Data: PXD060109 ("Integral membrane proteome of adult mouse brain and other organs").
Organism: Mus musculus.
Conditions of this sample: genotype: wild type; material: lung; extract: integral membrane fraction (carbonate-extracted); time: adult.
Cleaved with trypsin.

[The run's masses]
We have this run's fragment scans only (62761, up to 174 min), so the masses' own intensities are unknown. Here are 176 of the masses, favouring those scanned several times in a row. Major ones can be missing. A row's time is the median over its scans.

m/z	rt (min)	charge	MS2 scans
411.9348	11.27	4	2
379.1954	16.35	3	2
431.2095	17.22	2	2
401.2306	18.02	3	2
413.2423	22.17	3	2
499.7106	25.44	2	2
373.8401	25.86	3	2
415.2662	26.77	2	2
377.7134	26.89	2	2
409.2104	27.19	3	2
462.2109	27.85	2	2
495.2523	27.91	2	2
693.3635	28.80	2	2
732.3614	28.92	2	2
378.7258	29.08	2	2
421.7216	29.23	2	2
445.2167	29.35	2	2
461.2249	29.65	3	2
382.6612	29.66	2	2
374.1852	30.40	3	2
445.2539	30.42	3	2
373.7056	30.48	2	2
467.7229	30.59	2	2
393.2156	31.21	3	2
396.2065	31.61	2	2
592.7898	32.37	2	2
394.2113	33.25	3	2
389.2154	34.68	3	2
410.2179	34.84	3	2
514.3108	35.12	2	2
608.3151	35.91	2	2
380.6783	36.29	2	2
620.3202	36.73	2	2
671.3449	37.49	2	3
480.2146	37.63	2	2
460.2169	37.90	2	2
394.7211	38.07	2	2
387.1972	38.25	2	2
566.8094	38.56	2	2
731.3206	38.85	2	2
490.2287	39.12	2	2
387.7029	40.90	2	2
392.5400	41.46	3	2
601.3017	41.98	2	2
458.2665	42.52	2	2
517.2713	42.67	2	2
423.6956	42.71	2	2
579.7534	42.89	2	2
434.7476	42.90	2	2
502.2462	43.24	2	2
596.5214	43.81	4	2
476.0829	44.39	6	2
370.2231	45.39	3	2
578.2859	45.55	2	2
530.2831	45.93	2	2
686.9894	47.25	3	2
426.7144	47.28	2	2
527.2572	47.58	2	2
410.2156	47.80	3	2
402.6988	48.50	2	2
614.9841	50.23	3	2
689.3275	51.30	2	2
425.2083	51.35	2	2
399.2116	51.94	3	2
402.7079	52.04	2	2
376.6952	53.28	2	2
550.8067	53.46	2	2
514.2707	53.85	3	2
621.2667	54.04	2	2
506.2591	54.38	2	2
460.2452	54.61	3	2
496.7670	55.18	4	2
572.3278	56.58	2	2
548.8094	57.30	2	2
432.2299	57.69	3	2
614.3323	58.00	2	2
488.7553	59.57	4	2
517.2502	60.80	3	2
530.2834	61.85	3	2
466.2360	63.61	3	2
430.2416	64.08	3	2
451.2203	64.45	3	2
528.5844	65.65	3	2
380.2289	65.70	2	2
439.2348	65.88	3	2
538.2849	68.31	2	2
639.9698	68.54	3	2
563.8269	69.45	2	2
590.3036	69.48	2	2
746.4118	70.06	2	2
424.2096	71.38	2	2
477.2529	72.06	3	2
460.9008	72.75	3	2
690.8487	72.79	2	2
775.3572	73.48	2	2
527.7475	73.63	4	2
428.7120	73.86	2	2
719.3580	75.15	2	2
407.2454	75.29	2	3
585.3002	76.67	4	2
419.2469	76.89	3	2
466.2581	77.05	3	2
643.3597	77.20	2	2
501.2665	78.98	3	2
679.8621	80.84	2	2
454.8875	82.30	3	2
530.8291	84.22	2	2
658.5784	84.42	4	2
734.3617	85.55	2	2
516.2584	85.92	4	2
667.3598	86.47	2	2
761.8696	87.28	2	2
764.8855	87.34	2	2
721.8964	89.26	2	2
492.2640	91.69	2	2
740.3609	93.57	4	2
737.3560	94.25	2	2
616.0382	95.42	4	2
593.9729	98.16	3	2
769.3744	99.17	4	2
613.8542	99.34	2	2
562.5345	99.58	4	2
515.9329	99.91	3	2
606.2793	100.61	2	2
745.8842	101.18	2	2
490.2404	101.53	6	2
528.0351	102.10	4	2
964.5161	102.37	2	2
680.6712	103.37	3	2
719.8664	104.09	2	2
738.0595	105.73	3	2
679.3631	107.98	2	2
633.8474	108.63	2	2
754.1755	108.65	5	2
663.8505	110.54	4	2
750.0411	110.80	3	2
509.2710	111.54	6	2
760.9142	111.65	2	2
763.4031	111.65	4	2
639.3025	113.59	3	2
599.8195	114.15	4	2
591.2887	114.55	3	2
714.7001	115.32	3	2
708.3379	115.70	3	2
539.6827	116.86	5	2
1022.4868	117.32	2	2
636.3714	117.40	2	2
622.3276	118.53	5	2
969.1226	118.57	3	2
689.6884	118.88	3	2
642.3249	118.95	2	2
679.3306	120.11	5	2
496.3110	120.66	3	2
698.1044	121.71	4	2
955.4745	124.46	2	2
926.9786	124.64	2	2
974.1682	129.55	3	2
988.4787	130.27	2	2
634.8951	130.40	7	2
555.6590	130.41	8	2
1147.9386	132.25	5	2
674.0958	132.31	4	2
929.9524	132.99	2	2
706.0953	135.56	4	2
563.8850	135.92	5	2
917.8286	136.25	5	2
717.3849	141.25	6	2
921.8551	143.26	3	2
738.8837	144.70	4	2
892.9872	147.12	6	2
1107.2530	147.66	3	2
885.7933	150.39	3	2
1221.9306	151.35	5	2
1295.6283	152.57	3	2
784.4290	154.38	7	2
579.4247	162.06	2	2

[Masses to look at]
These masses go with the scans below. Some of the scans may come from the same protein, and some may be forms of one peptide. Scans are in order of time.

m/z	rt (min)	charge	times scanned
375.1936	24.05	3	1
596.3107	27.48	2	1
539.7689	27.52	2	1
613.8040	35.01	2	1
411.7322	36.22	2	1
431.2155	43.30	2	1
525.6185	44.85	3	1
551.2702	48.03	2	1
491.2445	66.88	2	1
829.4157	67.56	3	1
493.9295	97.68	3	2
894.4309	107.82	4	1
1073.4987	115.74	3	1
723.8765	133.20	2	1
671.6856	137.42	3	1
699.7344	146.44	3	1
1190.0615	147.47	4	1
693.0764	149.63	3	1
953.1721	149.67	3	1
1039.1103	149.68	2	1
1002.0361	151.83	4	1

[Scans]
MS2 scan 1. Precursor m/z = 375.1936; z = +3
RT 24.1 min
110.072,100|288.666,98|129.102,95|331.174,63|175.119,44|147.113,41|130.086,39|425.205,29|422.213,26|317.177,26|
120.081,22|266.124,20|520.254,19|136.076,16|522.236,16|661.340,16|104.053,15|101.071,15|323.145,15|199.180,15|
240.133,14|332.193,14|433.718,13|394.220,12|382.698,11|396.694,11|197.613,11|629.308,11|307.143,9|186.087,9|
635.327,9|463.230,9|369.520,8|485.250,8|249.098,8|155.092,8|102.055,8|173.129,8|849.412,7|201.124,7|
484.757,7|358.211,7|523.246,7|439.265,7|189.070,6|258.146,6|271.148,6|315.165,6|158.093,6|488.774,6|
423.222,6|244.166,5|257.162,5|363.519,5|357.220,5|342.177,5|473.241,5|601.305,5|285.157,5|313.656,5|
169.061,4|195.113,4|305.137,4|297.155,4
Candidate sequences:
1) KEVC[+47.9847]ELQVK (low)
Assigned peaks: y1 at 147.113; y4 2+ at 244.166; y7 2+ at 433.718; b2 at 258.146; b3 at 357.220; y1-H2O at 129.102; y1-NH3 at 130.086; y7-NH3 at 849.412; y7-NH3 2+ at 425.205; b2-H2O at 240.133; prec-NH3 3+ at 369.520; Q immonium at 101.071; E immonium at 102.055

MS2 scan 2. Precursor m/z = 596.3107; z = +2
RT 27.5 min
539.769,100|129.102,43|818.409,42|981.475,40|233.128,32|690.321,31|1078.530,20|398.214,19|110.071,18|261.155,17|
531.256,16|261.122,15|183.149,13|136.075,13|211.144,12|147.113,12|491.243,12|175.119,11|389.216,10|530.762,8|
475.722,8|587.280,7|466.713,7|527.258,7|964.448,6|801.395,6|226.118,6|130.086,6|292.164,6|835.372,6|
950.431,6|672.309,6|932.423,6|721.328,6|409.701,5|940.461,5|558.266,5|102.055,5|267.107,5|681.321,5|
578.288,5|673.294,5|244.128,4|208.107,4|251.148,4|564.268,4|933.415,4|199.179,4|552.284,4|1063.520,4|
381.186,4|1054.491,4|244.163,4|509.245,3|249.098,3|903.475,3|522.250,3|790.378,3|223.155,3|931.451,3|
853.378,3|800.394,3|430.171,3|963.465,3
Candidate sequences:
1) IPYKYEHNK (high)
Assigned peaks: y1 at 147.113; y2 at 261.155; y3 at 398.214; y4 at 527.258; y5 at 690.321; y6 at 818.409; y7 at 981.475; y7 2+ at 491.243; y8 at 1078.530; y8 2+ at 539.769; b2 at 211.144; y1-H2O at 129.102; y1-NH3 at 130.086; y2-NH3 at 244.128; y3-NH3 at 381.186; y4-H2O at 509.245; y5-H2O at 672.309; y5-NH3 at 673.294; y6-NH3 at 801.395; y7-H2O at 963.465; y7-NH3 at 964.448; y8-H2O 2+ at 530.762; y8-NH3 2+ at 531.256; a2 at 183.149; internal-PY-CO at 233.128; internal-EH-H2O at 249.098; internal-PY at 261.122; internal-EH at 267.107; internal-YK at 292.164; internal-PYK at 389.216; internal-YEH at 430.171; internal-PYKY at 552.284; internal-KYEH at 558.266; internal-PYKYE at 681.321; E immonium at 102.055; H immonium at 110.071; Y immonium at 136.075

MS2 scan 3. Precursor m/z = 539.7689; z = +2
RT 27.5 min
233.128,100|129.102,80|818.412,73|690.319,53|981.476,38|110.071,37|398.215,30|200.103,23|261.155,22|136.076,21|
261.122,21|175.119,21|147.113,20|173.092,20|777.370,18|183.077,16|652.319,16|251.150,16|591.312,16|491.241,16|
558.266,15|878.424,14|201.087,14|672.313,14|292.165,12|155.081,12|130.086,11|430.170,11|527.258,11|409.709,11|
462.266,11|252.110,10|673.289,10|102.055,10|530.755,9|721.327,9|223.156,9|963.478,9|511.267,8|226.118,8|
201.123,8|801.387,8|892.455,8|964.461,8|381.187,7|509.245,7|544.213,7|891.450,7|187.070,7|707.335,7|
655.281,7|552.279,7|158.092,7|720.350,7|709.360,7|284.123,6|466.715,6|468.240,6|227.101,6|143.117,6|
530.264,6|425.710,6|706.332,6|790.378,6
Compared with scan 2, this peptide measures about 113.08 Da lighter. Recurring here: scan 2's y1, y2, y3, y4, y5, y6, y7 and y7 2+.
Candidate sequences:
1) PYKYEHNK (high)
Assigned peaks: y1 at 147.113; y2 at 261.155; y3 at 398.215; y4 at 527.258; y5 at 690.319; y6 at 818.412; y6 2+ at 409.709; y7 at 981.476; y7 2+ at 491.241; b2 at 261.122; b4 at 552.279; b7 2+ at 466.715; y1-H2O at 129.102; y1-NH3 at 130.086; y3-NH3 at 381.187; y4-H2O at 509.245; y5-H2O at 672.313; y5-NH3 at 673.289; y6-NH3 at 801.387; a2 at 233.128; internal-HN at 252.110; internal-YK at 292.165; internal-YEH at 430.170; internal-YEHN at 544.213; internal-KYEH at 558.266; E immonium at 102.055; H immonium at 110.071; Y immonium at 136.076

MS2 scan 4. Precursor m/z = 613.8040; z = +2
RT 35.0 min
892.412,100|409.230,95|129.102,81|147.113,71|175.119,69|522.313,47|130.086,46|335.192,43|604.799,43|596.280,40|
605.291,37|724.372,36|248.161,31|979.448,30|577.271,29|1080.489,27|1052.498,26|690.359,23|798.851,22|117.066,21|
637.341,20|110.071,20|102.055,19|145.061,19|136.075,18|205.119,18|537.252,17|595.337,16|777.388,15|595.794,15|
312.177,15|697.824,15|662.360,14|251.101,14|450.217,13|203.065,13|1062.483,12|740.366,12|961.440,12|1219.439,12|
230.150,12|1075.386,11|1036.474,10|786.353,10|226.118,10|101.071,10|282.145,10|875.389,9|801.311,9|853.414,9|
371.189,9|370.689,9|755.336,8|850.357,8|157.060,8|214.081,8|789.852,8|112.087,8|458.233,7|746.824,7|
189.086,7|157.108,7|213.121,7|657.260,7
Candidate sequences:
1) REYQLSDSTK (high)
Assigned peaks: y1 at 147.113; y2 at 248.161; y3 at 335.192; y4 at 450.217; y5 at 537.252; b4 at 577.271; b5 at 690.359; b6 at 777.388; b7 at 892.412; b8 at 979.448; b9 at 1080.489; y1-H2O at 129.102; y1-NH3 at 130.086; y2-H2O at 230.150; y9-H2O at 1052.498; b7-NH3 at 875.389; b8-H2O at 961.440; b9-H2O at 1062.483; a5 at 662.360; prec-H2O 2+ at 604.799; prec-NH3 2+ at 605.291; internal-ST at 189.086; internal-SD at 203.065; Q immonium at 101.071; E immonium at 102.055; R-NH3 immonium at 112.087; Y immonium at 136.075

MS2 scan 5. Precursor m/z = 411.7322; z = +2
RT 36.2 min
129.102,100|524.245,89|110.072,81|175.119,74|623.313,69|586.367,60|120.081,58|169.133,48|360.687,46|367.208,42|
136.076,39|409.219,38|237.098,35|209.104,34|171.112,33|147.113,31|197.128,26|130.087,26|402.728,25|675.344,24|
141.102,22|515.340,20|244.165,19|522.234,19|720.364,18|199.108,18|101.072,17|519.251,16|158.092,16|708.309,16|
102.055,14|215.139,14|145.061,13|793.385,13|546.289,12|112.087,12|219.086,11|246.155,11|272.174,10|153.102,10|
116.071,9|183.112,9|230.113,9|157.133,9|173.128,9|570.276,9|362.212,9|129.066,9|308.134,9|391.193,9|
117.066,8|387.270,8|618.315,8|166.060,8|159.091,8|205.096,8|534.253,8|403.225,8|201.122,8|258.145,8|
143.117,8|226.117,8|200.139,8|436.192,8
Candidate sequences:
1) [+27.9949]-AHAQLVR (medium)
Assigned peaks: y1 at 175.119; y3 at 387.270; y5 at 586.367; y6 2+ at 362.212; b2 at 237.098; b3 at 308.134; b4 at 436.192; y1-NH3 at 158.092; b2-H2O at 219.086; a2 at 209.104; prec-H2O 2+ at 402.728; prec-NH3 2+ at 403.225; Q immonium at 101.072; H immonium at 110.072; R-NH3 immonium at 112.087

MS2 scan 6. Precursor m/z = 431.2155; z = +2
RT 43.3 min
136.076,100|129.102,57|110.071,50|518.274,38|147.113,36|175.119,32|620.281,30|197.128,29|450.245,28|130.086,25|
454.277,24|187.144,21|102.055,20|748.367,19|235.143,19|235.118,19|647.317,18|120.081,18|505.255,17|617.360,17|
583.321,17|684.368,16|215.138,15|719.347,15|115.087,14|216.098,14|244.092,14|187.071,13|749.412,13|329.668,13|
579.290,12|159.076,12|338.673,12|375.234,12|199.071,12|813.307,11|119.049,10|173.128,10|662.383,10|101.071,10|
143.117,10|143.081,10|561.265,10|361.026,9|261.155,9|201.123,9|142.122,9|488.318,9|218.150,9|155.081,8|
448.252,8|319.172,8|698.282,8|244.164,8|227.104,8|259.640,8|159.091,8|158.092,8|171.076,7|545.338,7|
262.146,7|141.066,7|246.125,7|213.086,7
Candidate sequences:
1) AAVDLC[+57.0215]GR (fairly high)
Assigned peaks: y1 at 175.119; y4 at 505.255; y5 at 620.281; y6 at 719.347; b2 at 143.081; y1-NH3 at 158.092; a2 at 115.087

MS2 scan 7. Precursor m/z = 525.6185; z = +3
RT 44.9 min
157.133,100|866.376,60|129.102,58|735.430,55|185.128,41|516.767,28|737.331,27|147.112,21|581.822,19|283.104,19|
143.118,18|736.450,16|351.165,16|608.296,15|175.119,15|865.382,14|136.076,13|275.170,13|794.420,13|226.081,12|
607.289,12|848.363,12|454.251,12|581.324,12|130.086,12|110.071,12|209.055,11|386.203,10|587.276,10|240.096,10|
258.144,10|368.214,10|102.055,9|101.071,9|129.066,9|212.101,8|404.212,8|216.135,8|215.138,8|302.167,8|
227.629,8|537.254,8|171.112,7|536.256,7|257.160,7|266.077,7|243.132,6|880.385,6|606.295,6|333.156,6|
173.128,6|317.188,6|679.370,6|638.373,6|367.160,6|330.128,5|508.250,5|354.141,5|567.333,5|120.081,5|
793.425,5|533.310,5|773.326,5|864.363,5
Candidate sequences:
1) [-17.0265]-QNGIQTSKPALHAAR (high)
Assigned peaks: y1 at 175.119; y3 at 317.188; y4 at 454.251; y4 2+ at 227.629; y5 at 567.333; y6 at 638.373; y7 at 735.430; y7 2+ at 368.214; b2 at 226.081; b3 at 283.104; y11-H2O 2+ at 581.324; y11-NH3 2+ at 581.822; b2-NH3 at 209.055; b3-NH3 at 266.077; b6-H2O at 607.289; Q immonium at 101.071; H immonium at 110.071

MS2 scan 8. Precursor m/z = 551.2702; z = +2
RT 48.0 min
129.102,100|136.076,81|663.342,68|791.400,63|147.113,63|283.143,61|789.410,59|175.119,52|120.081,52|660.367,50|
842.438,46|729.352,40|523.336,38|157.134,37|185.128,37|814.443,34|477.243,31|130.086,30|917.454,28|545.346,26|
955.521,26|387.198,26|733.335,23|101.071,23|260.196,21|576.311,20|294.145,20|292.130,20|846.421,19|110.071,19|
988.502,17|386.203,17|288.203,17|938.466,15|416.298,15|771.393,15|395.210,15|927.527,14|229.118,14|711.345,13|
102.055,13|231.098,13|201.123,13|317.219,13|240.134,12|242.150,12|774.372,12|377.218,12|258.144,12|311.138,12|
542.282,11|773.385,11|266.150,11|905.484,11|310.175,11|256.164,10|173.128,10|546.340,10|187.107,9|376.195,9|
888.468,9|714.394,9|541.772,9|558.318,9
Candidate sequences:
1) YFQSVTSNR (high)
Assigned peaks: y1 at 175.119; y3 at 376.195; y4 at 477.243; y5 at 576.311; y6 at 663.342; y7 at 791.400; y8 at 938.466; b2 at 311.138; y7-H2O at 773.385; y7-NH3 at 774.372; y7-H2O 2+ at 387.198; a2 at 283.143; Q immonium at 101.071; F immonium at 120.081; Y immonium at 136.076

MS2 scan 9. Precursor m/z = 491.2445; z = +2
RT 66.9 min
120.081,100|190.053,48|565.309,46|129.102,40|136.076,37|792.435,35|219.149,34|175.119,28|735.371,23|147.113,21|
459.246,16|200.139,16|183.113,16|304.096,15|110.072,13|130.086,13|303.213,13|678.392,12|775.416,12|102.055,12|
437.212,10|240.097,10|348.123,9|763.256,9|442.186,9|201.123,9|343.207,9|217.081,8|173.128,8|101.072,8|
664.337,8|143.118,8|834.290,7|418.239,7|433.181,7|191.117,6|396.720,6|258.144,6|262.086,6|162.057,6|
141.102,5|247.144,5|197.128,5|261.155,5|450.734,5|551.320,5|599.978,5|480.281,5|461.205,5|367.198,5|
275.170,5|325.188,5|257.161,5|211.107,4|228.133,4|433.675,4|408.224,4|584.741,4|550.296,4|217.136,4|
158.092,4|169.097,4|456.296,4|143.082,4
Candidate sequences:
1) [+42.0106]-M[+15.9949]NIFDRK (high)
Assigned peaks: y1 at 147.113; y2 at 303.213; y3 at 418.239; y4 at 565.309; y5 at 678.392; y6 at 792.435; y6 2+ at 396.720; b1 at 190.053; b2 at 304.096; y1-H2O at 129.102; y1-NH3 at 130.086; b2-CH4SO at 240.097; a1 at 162.057; prec-CH4SO 2+ at 459.246; internal-NI-CO at 200.139; internal-NI at 228.133; F immonium at 120.081

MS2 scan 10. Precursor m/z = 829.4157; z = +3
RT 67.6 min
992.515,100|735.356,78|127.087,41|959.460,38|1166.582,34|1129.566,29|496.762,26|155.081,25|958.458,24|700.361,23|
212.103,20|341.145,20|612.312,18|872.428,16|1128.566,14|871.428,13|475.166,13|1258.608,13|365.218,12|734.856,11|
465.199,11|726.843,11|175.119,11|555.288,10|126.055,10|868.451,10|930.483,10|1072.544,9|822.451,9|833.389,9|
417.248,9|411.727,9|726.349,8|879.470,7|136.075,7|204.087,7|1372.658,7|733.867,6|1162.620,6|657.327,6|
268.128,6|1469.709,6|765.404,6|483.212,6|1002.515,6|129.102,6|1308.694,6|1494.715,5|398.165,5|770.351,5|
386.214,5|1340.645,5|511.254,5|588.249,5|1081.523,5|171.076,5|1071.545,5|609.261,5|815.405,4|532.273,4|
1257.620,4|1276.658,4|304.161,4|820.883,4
Candidate sequences:
1) GPP[+15.9949]GSAGSP[+15.9949]GKDGLNGLP[+15.9949]GPIGPP[+15.9949]GP[+15.9949]R (very low)
2) GPP[+15.9949]GSAGSP[+15.9949]GKDGLNGLP[+15.9949]GPIGP[+15.9949]P[+15.9949]GPR (very low)
Assigned peaks under the best match: y1 at 175.119; y5 at 555.288; y6 at 612.312; y8 at 822.451; y8 2+ at 411.727; y9 at 879.470; y10 at 992.515; y10 2+ at 496.762; y12 at 1162.620; y13 at 1276.658; y19 2+ at 930.483; y21 2+ at 1002.515; y25 2+ at 1166.582; b2 at 155.081; b3 at 268.128; b17 at 1494.715; y2-NH3 2+ at 136.075; y23-H2O 2+ at 1072.544; b8-H2O at 609.261; b20-H2O 2+ at 872.428; a2 at 127.087; internal-P[+15.9949]G at 171.076; internal-PIGP at 365.218

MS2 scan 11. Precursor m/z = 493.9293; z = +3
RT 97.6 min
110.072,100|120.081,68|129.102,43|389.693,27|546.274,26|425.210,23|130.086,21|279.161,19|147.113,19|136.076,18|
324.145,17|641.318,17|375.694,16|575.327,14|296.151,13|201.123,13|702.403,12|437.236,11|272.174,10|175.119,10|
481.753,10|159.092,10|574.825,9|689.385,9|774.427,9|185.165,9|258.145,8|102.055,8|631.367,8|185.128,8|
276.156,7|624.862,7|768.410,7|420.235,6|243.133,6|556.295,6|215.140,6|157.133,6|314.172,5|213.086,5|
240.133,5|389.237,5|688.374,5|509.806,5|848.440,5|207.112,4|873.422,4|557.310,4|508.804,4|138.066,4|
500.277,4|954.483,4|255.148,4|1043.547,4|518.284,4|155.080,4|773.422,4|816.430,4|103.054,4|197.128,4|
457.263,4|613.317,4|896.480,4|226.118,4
Candidate sequences:
1) IDSLM[+15.9949]KSTAQLEK (fairly high)
Assigned peaks: y1 at 147.113; y2 at 276.156; y3 at 389.237; y6 at 689.385; b10 2+ at 546.274; y1-H2O at 129.102; y1-NH3 at 130.086; y2-H2O at 258.145; y4-NH3 at 500.277; a2 at 201.123; E immonium at 102.055

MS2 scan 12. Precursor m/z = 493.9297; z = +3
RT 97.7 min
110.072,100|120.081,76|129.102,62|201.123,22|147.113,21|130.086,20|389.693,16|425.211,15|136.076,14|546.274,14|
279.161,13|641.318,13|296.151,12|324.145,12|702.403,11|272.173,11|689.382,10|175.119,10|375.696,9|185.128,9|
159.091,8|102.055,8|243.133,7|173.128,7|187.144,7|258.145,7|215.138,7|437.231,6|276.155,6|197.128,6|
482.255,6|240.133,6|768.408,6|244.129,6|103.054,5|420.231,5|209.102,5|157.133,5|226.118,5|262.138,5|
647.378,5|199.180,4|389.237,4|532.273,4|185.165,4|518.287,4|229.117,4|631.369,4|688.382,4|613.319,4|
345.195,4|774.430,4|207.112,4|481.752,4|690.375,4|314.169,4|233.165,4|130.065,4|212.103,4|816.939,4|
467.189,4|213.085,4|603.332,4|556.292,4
The same precursor as scan 11 and at about the same time. The peaks in common include scan 11's b10 2+, y1, y2, y3 and y6.
Candidate sequences:
1) IDSLM[+15.9949]KSTAQLEK (fairly high)
Assigned peaks: y1 at 147.113; y2 at 276.155; y3 at 389.237; y6 at 689.382; y6 2+ at 345.195; b2 at 229.117; b10 2+ at 546.274; y1-H2O at 129.102; y1-NH3 at 130.086; y2-H2O at 258.145; a2 at 201.123; E immonium at 102.055

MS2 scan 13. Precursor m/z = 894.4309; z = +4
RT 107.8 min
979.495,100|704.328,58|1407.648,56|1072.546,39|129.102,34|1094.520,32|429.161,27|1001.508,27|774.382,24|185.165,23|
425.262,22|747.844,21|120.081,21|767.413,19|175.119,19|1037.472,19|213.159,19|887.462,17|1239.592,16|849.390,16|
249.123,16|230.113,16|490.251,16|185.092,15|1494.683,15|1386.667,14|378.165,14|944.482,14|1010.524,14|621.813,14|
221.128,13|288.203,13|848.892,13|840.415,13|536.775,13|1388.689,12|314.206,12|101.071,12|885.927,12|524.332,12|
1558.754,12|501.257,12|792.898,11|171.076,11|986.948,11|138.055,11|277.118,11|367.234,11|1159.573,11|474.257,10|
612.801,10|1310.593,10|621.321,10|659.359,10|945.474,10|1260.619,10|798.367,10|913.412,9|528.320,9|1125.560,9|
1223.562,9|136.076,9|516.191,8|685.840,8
Candidate sequences:
1) KGTLGAMDLGGASTQITFETTSPSEDPDNEVHLR (high)
Assigned peaks: y1 at 175.119; y2 at 288.203; y3 at 425.262; y4 at 524.332; y6 at 767.413; y8 at 979.495; y8 2+ at 490.251; y9 at 1094.520; y10 at 1223.562; y11 at 1310.593; y12 at 1407.648; y12 2+ at 704.328; y13 at 1494.683; y13 2+ at 747.844; y14 2+ at 798.367; y15 2+ at 848.892; y16 2+ at 913.412; y17 2+ at 986.948; y18 2+ at 1037.472; b7 at 659.359; b8 at 774.382; b9 at 887.462; b10 at 944.482; b11 at 1001.508; b11 2+ at 501.257; b12 at 1072.546; b12 2+ at 536.775; b13 at 1159.573; b14 at 1260.619; b15 at 1388.689; b14-H2O 2+ at 621.813; b15-H2O 2+ at 685.840; b17-H2O 2+ at 792.898; internal-SP at 185.092; internal-TF-CO at 221.128; internal-TQ at 230.113; internal-TF at 249.123; internal-FE at 277.118; internal-TFE at 378.165; internal-PSED at 429.161; Q immonium at 101.071; F immonium at 120.081; y15 2+ isotope at 849.390

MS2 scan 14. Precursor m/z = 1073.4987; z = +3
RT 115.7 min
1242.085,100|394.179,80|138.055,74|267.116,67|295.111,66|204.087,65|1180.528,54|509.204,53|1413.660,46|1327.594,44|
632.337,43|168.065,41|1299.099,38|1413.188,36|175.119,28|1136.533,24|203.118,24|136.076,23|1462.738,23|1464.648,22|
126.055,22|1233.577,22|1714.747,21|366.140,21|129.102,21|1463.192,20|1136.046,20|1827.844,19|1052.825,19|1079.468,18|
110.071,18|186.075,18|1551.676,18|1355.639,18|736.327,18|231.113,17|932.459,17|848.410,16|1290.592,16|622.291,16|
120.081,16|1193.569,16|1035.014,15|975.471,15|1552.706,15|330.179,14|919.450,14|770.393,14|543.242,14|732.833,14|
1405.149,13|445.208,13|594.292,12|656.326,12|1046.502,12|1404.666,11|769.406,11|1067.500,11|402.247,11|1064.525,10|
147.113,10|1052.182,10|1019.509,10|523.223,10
Candidate sequences:
1) M[+15.9949]FVDLNPDSDKIIYSHFTC[+57.0215]ATDTENIR (high)
Assigned peaks: y1 at 175.119; y3 at 402.247; y5 at 632.337; y7 at 848.410; y8 at 919.450; y9 at 1079.468; y10 at 1180.528; y11 at 1327.594; y12 at 1464.648; y12 2+ at 732.833; y13 at 1551.676; y14 at 1714.747; y15 at 1827.844; y17 2+ at 1035.014; y19 2+ at 1136.046; y20 2+ at 1193.569; y21 2+ at 1242.085; y22 2+ at 1299.099; y23 2+ at 1355.639; b2 at 295.111; b3 at 394.179; b4 at 509.204; b5 at 622.291; b6 at 736.327; y21-NH3 2+ at 1233.577; y22-NH3 2+ at 1290.592; y24-NH3 2+ at 1404.666; b2-CH4SO at 231.113; b3-CH4SO at 330.179; b4-CH4SO at 445.208; a2 at 267.116; a5 at 594.292; prec-H2O 3+ at 1067.500; internal-PDSDK at 543.242; internal-PDSDKI at 656.326; H immonium at 110.071; F immonium at 120.081; Y immonium at 136.076

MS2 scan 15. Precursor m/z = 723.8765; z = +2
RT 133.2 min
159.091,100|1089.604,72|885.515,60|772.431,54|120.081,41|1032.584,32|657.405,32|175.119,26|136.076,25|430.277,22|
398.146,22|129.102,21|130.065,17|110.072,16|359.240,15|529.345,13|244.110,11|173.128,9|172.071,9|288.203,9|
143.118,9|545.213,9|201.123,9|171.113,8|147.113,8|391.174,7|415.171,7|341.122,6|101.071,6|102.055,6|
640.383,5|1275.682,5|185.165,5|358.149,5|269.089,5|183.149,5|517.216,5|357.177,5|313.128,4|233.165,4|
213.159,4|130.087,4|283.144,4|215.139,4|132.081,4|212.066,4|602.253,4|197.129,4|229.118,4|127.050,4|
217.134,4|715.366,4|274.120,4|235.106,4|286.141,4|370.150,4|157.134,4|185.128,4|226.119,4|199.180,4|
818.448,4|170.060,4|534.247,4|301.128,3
Candidate sequences:
1) GNWGFLDQVAALR (high)
Assigned peaks: y1 at 175.119; y2 at 288.203; y3 at 359.240; y4 at 430.277; y5 at 529.345; y6 at 657.405; y7 at 772.431; y8 at 885.515; y9 at 1032.584; y10 at 1089.604; y11 at 1275.682; b2 at 172.071; b3 at 358.149; b4 at 415.171; y6-NH3 at 640.383; b3-NH3 at 341.122; b4-NH3 at 398.146; b5-NH3 at 545.213; prec-NH3 2+ at 715.366; internal-VA-CO at 143.118; internal-AL-CO at 157.134; internal-VA at 171.113; internal-AL at 185.128; internal-LD-CO at 201.123; internal-LD at 229.118; internal-NW at 301.128; internal-LDQ at 357.177; internal-WGF at 391.174; Q immonium at 101.071; F immonium at 120.081; W immonium at 159.091

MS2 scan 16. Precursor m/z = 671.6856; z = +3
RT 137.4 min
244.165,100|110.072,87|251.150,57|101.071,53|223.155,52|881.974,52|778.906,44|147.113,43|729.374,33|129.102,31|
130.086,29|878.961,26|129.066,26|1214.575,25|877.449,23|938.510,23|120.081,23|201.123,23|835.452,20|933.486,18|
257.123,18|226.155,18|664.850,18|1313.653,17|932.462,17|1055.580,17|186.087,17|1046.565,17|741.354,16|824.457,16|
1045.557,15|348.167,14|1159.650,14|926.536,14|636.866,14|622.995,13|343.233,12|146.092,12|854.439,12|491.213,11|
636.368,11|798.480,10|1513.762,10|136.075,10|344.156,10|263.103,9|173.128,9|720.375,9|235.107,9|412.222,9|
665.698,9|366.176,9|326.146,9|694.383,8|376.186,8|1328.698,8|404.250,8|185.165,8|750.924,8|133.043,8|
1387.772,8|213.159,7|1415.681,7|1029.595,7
Candidate sequences:
1) AGQSLVEC[+57.0215]LEQALRDVPK (high)
Assigned peaks: y1 at 147.113; y2 at 244.165; y3 at 343.233; y7 at 798.480; y8 at 926.536; y9 at 1055.580; y11 at 1328.698; y11 2+ at 664.850; y12 2+ at 729.374; y13 2+ at 778.906; y14 2+ at 835.452; y15 2+ at 878.961; b2 at 129.066; b3 at 257.123; b4 at 344.156; y1-H2O at 129.102; y1-NH3 at 130.086; y2-H2O at 226.155; y12-H2O 2+ at 720.375; b4-H2O at 326.146; a2 at 101.071; C(cam) immonium at 133.043
Probable co-eluting peptide: HLDFLDILLGARDESGIK [z=3] - b2 at 251.150; b3 at 366.176; y4 at 404.250; b6 at 741.354; b7 at 854.439; y10 at 1045.557

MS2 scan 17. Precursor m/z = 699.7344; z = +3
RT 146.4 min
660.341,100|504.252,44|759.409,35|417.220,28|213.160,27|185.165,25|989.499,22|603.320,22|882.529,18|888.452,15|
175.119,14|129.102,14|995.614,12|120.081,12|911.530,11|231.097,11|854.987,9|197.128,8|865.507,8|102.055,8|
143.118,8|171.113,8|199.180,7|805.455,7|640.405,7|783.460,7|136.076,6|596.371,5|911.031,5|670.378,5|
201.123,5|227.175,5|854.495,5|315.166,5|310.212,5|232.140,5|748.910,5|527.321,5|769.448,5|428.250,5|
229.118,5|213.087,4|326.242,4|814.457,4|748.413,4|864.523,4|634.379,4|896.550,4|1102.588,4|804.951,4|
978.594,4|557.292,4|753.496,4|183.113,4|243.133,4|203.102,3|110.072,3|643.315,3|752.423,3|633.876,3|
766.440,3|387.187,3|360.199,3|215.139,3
Candidate sequences:
1) VLINSLLELLTEVGVSGQGR (high)
Assigned peaks: y1 at 175.119; y2 at 232.140; y3 at 360.199; y4 at 417.220; y5 at 504.252; y6 at 603.320; y7 at 660.341; y8 at 759.409; y9 at 888.452; y10 at 989.499; y11 at 1102.588; b2 at 213.160; b3 at 326.242; b5 at 527.321; b6 at 640.405; b8 at 882.529; b9 at 995.614; y7-NH3 at 643.315; b8-H2O at 864.523; b8-NH3 at 865.507; b9-NH3 at 978.594; a2 at 185.165; internal-SL-H2O at 183.113; internal-LT-H2O at 197.128; internal-LI-CO at 199.180; internal-SL at 201.123; internal-TE-CO at 203.102; internal-TE-H2O at 213.087; internal-LT at 215.139; internal-LI at 227.175; internal-EV at 229.118; internal-TE at 231.097; internal-LE at 243.133; internal-INS at 315.166; internal-TEVG at 387.187; internal-LINS at 428.250; E immonium at 102.055

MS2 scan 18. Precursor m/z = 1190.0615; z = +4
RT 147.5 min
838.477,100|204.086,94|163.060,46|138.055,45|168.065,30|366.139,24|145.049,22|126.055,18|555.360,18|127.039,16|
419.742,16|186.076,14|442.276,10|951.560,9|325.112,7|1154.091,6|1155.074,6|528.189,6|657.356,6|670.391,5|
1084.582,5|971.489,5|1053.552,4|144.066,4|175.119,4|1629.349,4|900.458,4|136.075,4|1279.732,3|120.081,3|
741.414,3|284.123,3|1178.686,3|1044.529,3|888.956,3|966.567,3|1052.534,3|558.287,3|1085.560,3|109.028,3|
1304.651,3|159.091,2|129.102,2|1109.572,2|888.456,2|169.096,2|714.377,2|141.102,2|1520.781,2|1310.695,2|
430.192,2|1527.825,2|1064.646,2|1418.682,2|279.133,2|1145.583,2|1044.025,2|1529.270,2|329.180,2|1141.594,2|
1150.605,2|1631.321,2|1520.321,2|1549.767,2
Candidate sequences:
1) KAADTAVGWALGYMLN[+1702.5813]LTNLIPADLPGLR (fairly high)
Assigned peaks: y1 at 175.119; y4 at 442.276; y5 at 555.360; y6 at 670.391; y7 at 741.414; y8 at 838.477; y8 2+ at 419.742; y9 at 951.560; y10 at 1064.646; y11 at 1178.686; y12 at 1279.732; b6 at 558.287; b7 at 657.356; b7 2+ at 329.180; b8 at 714.377; b9 at 900.458; b10 at 971.489; b11 at 1084.582; b12 at 1141.594; b13 at 1304.651; b17 2+ at 888.456; b20 2+ at 1052.534; b14-NH3 at 1418.682; b20-NH3 2+ at 1044.025; ox HexNAc fragment at 138.055; ox HexNAc fragment at 144.066; ox HexNAc-2H2O at 168.065; ox HexNAc-H2O at 186.076; ox HexNAc at 204.086; ox HexHexNAc at 366.139; ox Hex2HexNAc at 528.189; Y0 2+ at 1527.825; Y1 2+ at 1629.349; internal-PA-CO at 141.102; internal-PA at 169.096; internal-PAD at 284.123; Y immonium at 136.075; W immonium at 159.091; b17 2+ isotope at 888.956; b20-NH3 2+ isotope at 1044.529

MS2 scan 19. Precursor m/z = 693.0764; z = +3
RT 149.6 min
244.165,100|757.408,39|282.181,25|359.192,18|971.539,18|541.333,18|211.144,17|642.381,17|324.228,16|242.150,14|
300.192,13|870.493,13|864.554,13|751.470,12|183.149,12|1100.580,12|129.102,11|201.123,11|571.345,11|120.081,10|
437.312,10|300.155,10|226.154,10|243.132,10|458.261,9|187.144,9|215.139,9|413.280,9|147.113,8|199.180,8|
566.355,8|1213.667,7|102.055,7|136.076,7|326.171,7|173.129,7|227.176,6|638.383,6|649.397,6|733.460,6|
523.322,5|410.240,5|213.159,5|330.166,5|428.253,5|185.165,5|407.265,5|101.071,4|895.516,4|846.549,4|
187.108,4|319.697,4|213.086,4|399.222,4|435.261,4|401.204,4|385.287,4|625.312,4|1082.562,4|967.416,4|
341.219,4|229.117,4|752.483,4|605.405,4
Candidate sequences:
1) LSVLQPLILETLDALVDPK (high)
Assigned peaks: y1 at 147.113; y2 at 244.165; y3 at 359.192; y4 at 458.261; y5 at 571.345; y6 at 642.381; y7 at 757.408; y8 at 870.493; y9 at 971.539; y10 at 1100.580; y11 at 1213.667; b2 at 201.123; b3 at 300.192; b5 at 541.333; b6 at 638.383; b7 at 751.470; b8 at 864.554; y1-H2O at 129.102; y2-H2O at 226.154; y10-H2O at 1082.562; b3-H2O at 282.181; b5-H2O at 523.322; b7-H2O at 733.460; b8-H2O at 846.549; a2 at 173.129; internal-PL-CO at 183.149; internal-VL-CO at 185.165; internal-SV at 187.108; internal-TL-CO at 187.144; internal-LI-CO at 199.180; internal-PL at 211.144; internal-DP at 213.086; internal-VL at 213.159; internal-TL at 215.139; internal-LI at 227.176; internal-LD at 229.117; internal-LQ at 242.150; internal-LE at 243.132; internal-LDA at 300.155; internal-PLI at 324.228; internal-TLD at 330.166; internal-VLQ at 341.219; internal-DALV at 399.222; internal-TLDA at 401.204; internal-SVLQ at 428.253; internal-PLIL at 437.312; internal-PLILE at 566.355; Q immonium at 101.071; E immonium at 102.055

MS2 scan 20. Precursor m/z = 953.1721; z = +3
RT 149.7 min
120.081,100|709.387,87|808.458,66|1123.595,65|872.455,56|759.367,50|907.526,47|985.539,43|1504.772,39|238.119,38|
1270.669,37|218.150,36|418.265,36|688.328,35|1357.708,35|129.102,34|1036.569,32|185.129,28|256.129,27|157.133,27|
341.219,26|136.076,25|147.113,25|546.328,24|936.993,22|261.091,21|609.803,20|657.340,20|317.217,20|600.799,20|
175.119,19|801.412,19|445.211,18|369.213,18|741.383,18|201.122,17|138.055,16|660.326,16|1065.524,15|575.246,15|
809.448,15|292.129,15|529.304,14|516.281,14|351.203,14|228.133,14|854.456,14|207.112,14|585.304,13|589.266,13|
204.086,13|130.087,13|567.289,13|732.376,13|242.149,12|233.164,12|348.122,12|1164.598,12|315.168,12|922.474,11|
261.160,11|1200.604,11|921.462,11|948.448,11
Candidate sequences:
1) AIMESGVALLPGTIFSFSEVVYQTVAK (high)
Assigned peaks: y1 at 147.113; y2 at 218.150; y3 at 317.217; y4 at 418.265; y5 at 546.328; y6 at 709.387; y7 at 808.458; y8 at 907.526; y9 at 1036.569; y10 at 1123.595; y11 at 1270.669; y12 at 1357.708; y13 at 1504.772; y17 2+ at 936.993; b2 at 185.129; b4 at 445.211; b6 at 589.266; b7 at 688.328; b8 at 759.367; b9 at 872.455; b10 at 985.539; y1-H2O at 129.102; y1-NH3 at 130.087; y2-NH3 at 201.122; y5-NH3 at 529.304; a2 at 157.133; internal-GVA at 228.133; internal-IF-CO at 233.164; internal-PGT-H2O at 238.119; internal-PGT at 256.129; internal-ME at 261.091; internal-IF at 261.160; internal-YQ at 292.129; internal-SGVA at 315.168; internal-GVAL at 341.219; internal-MES at 348.122; internal-LPGT at 369.213; internal-PGTIF at 516.281; F immonium at 120.081; Y immonium at 136.076

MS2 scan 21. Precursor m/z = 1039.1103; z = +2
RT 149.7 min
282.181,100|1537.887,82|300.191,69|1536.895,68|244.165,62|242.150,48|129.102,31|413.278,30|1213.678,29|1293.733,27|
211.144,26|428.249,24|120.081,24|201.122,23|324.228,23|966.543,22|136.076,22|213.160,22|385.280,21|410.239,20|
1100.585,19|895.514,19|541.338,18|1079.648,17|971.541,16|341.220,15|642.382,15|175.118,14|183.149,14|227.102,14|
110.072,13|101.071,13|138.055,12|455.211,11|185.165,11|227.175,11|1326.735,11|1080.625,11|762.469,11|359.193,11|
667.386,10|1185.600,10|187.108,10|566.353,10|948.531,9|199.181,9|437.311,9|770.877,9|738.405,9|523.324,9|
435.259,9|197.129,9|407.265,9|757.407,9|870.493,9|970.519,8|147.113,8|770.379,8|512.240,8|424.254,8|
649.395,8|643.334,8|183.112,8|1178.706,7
The same neutral mass as scan 19, in a different charge state and at about the same time. Shared peaks include scan 19's y2, y3, y6, y7, y8, y9, y10 and y11.
Candidate sequences:
1) LSVLQPLILETLDALVDPK (high)
Assigned peaks: y1 at 147.113; y2 at 244.165; y3 at 359.193; y6 at 642.382; y7 at 757.407; y8 at 870.493; y9 at 971.541; y10 at 1100.585; y11 at 1213.678; y14 at 1536.895; b2 at 201.122; b3 at 300.191; b4 at 413.278; b5 at 541.338; y1-H2O at 129.102; b2-H2O at 183.112; b3-H2O at 282.181; b5-H2O at 523.324; a4 at 385.280; internal-PL-CO at 183.149; internal-VL-CO at 185.165; internal-SV at 187.108; internal-LI-CO at 199.181; internal-PL at 211.144; internal-VL at 213.160; internal-LI at 227.175; internal-LQ at 242.150; internal-PLI at 324.228; internal-VLQ at 341.220; internal-SVLQ at 428.249; internal-PLIL at 437.311; internal-PLILE at 566.353; Q immonium at 101.071; y14 isotope at 1537.887

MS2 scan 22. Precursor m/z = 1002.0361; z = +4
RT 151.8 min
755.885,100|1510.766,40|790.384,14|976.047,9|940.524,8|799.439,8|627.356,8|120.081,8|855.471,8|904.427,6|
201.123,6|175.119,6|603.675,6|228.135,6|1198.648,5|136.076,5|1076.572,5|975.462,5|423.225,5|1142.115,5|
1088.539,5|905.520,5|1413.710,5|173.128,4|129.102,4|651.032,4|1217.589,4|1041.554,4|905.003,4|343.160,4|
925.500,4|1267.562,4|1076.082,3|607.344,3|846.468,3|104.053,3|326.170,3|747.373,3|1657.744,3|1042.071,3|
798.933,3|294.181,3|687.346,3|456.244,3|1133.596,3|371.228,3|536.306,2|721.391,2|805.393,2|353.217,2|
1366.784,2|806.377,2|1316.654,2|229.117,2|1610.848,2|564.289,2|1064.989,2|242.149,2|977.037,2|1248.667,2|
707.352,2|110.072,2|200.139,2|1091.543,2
Candidate sequences:
1) VQDIKNNLKEAIETIVAAMSNLVPPVELANPENQFR (high)
Assigned peaks: y1 at 175.119; y4 at 564.289; y6 at 790.384; y7 at 904.427; y8 at 975.462; y9 at 1088.539; y10 at 1217.589; y11 at 1316.654; y12 at 1413.710; y12 2+ at 707.352; y13 at 1510.766; y13 2+ at 755.885; b2 at 228.135; b3 at 343.160; b4 at 456.244; b8 at 925.500; b11 2+ at 627.356; b12 at 1366.784; b14 2+ at 798.933; b15 2+ at 855.471; b16 2+ at 905.003; b16 3+ at 603.675; b17 2+ at 940.524; b18 2+ at 976.047; b18 3+ at 651.032; b19 2+ at 1041.554; b21 2+ at 1142.115; b22 2+ at 1198.648; b22 3+ at 799.439; y13-NH3 2+ at 747.373; b15-H2O 2+ at 846.468; b20-H2O 2+ at 1076.082; b20-NH3 2+ at 1076.572; b21-NH3 2+ at 1133.596; a2 at 200.139; internal-DI-CO at 201.123; internal-DI at 229.117; internal-VAA at 242.149; internal-VPP at 294.181; internal-PVE at 326.170; internal-LKE-H2O at 353.217; internal-LKE at 371.228; internal-PPVE at 423.225; internal-PPVEL at 536.306; internal-PPVELA at 607.344; M immonium at 104.053; F immonium at 120.081

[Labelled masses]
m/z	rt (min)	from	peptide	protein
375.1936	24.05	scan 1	KEVC[+47.9847]ELQVK (uncertain)	Pibf1, if the peptide is right
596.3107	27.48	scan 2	IPYKYEHNK	Gnaq
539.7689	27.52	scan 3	PYKYEHNK	Gnaq
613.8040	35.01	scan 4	REYQLSDSTK	Gnaq
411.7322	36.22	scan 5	[+27.9949]-AHAQLVR (uncertain)	Gnaq, if the peptide is right
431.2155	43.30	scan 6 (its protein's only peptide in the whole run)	AAVDLC[+57.0215]GR	Trappc12 (rests on one peptide)
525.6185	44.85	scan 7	[-17.0265]-QNGIQTSKPALHAAR	Stx5
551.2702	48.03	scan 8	YFQSVTSNR	Stx5
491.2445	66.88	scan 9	[+42.0106]-M[+15.9949]NIFDRK	Tmbim6
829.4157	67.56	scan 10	GPP[+15.9949]GSAGSP[+15.9949]GKDGLNGLP[+15.9949]GPIGPP[+15.9949]GP[+15.9949]R (only a guess)	Col1a1, if the peptide is right
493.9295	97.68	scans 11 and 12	IDSLM[+15.9949]KSTAQLEK	Pibf1
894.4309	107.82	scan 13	KGTLGAMDLGGASTQITFETTSPSEDPDNEVHLR	Entpd2
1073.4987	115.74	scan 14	M[+15.9949]FVDLNPDSDKIIYSHFTC[+57.0215]ATDTENIR	Gnaq (or a close relative)
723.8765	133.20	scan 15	GNWGFLDQVAALR	a variant or close relative of Ces2c
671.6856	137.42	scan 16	AGQSLVEC[+57.0215]LEQALRDVPK	Entpd2
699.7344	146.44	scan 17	VLINSLLELLTEVGVSGQGR	Unc45a
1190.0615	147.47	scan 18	KAADTAVGWALGYMLN[+1702.5813]LTNLIPADLPGLR	Entpd2
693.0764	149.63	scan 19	LSVLQPLILETLDALVDPK	Mrs2
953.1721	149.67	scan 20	AIMESGVALLPGTIFSFSEVVYQTVAK	a variant or close relative of Ces2c
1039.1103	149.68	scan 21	LSVLQPLILETLDALVDPK	Mrs2
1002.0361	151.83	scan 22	VQDIKNNLKEAIETIVAAMSNLVPPVELANPENQFR	Gnas

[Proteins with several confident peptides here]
- Scans 2, 3, 4 and 14: 4 peptides of Guanine nucleotide-binding protein G(q) subunit alpha (Gnaq, P21279). These scans cover residues 99-107, 149-158 and 312-338 of its 359 residues. 1 of the peptides could also come from a close relative. Scan 5 may belong here too.
- Scans 7 and 8: 2 peptides of Syntaxin-5 (Stx5, Q8K1E0). These scans cover residues 75-89 and 325-333 of its 355 residues.
- Scans 13, 16 and 18: 3 peptides of Ectonucleoside triphosphate diphosphohydrolase 2 (Entpd2, O55026). These scans cover residues 92-109, 194-227 and 428-456 of its 495 residues.
- Scans 15 and 20: 2 peptides of Acylcarnitine hydrolase (Ces2c, Q91WG0) or of its close relatives.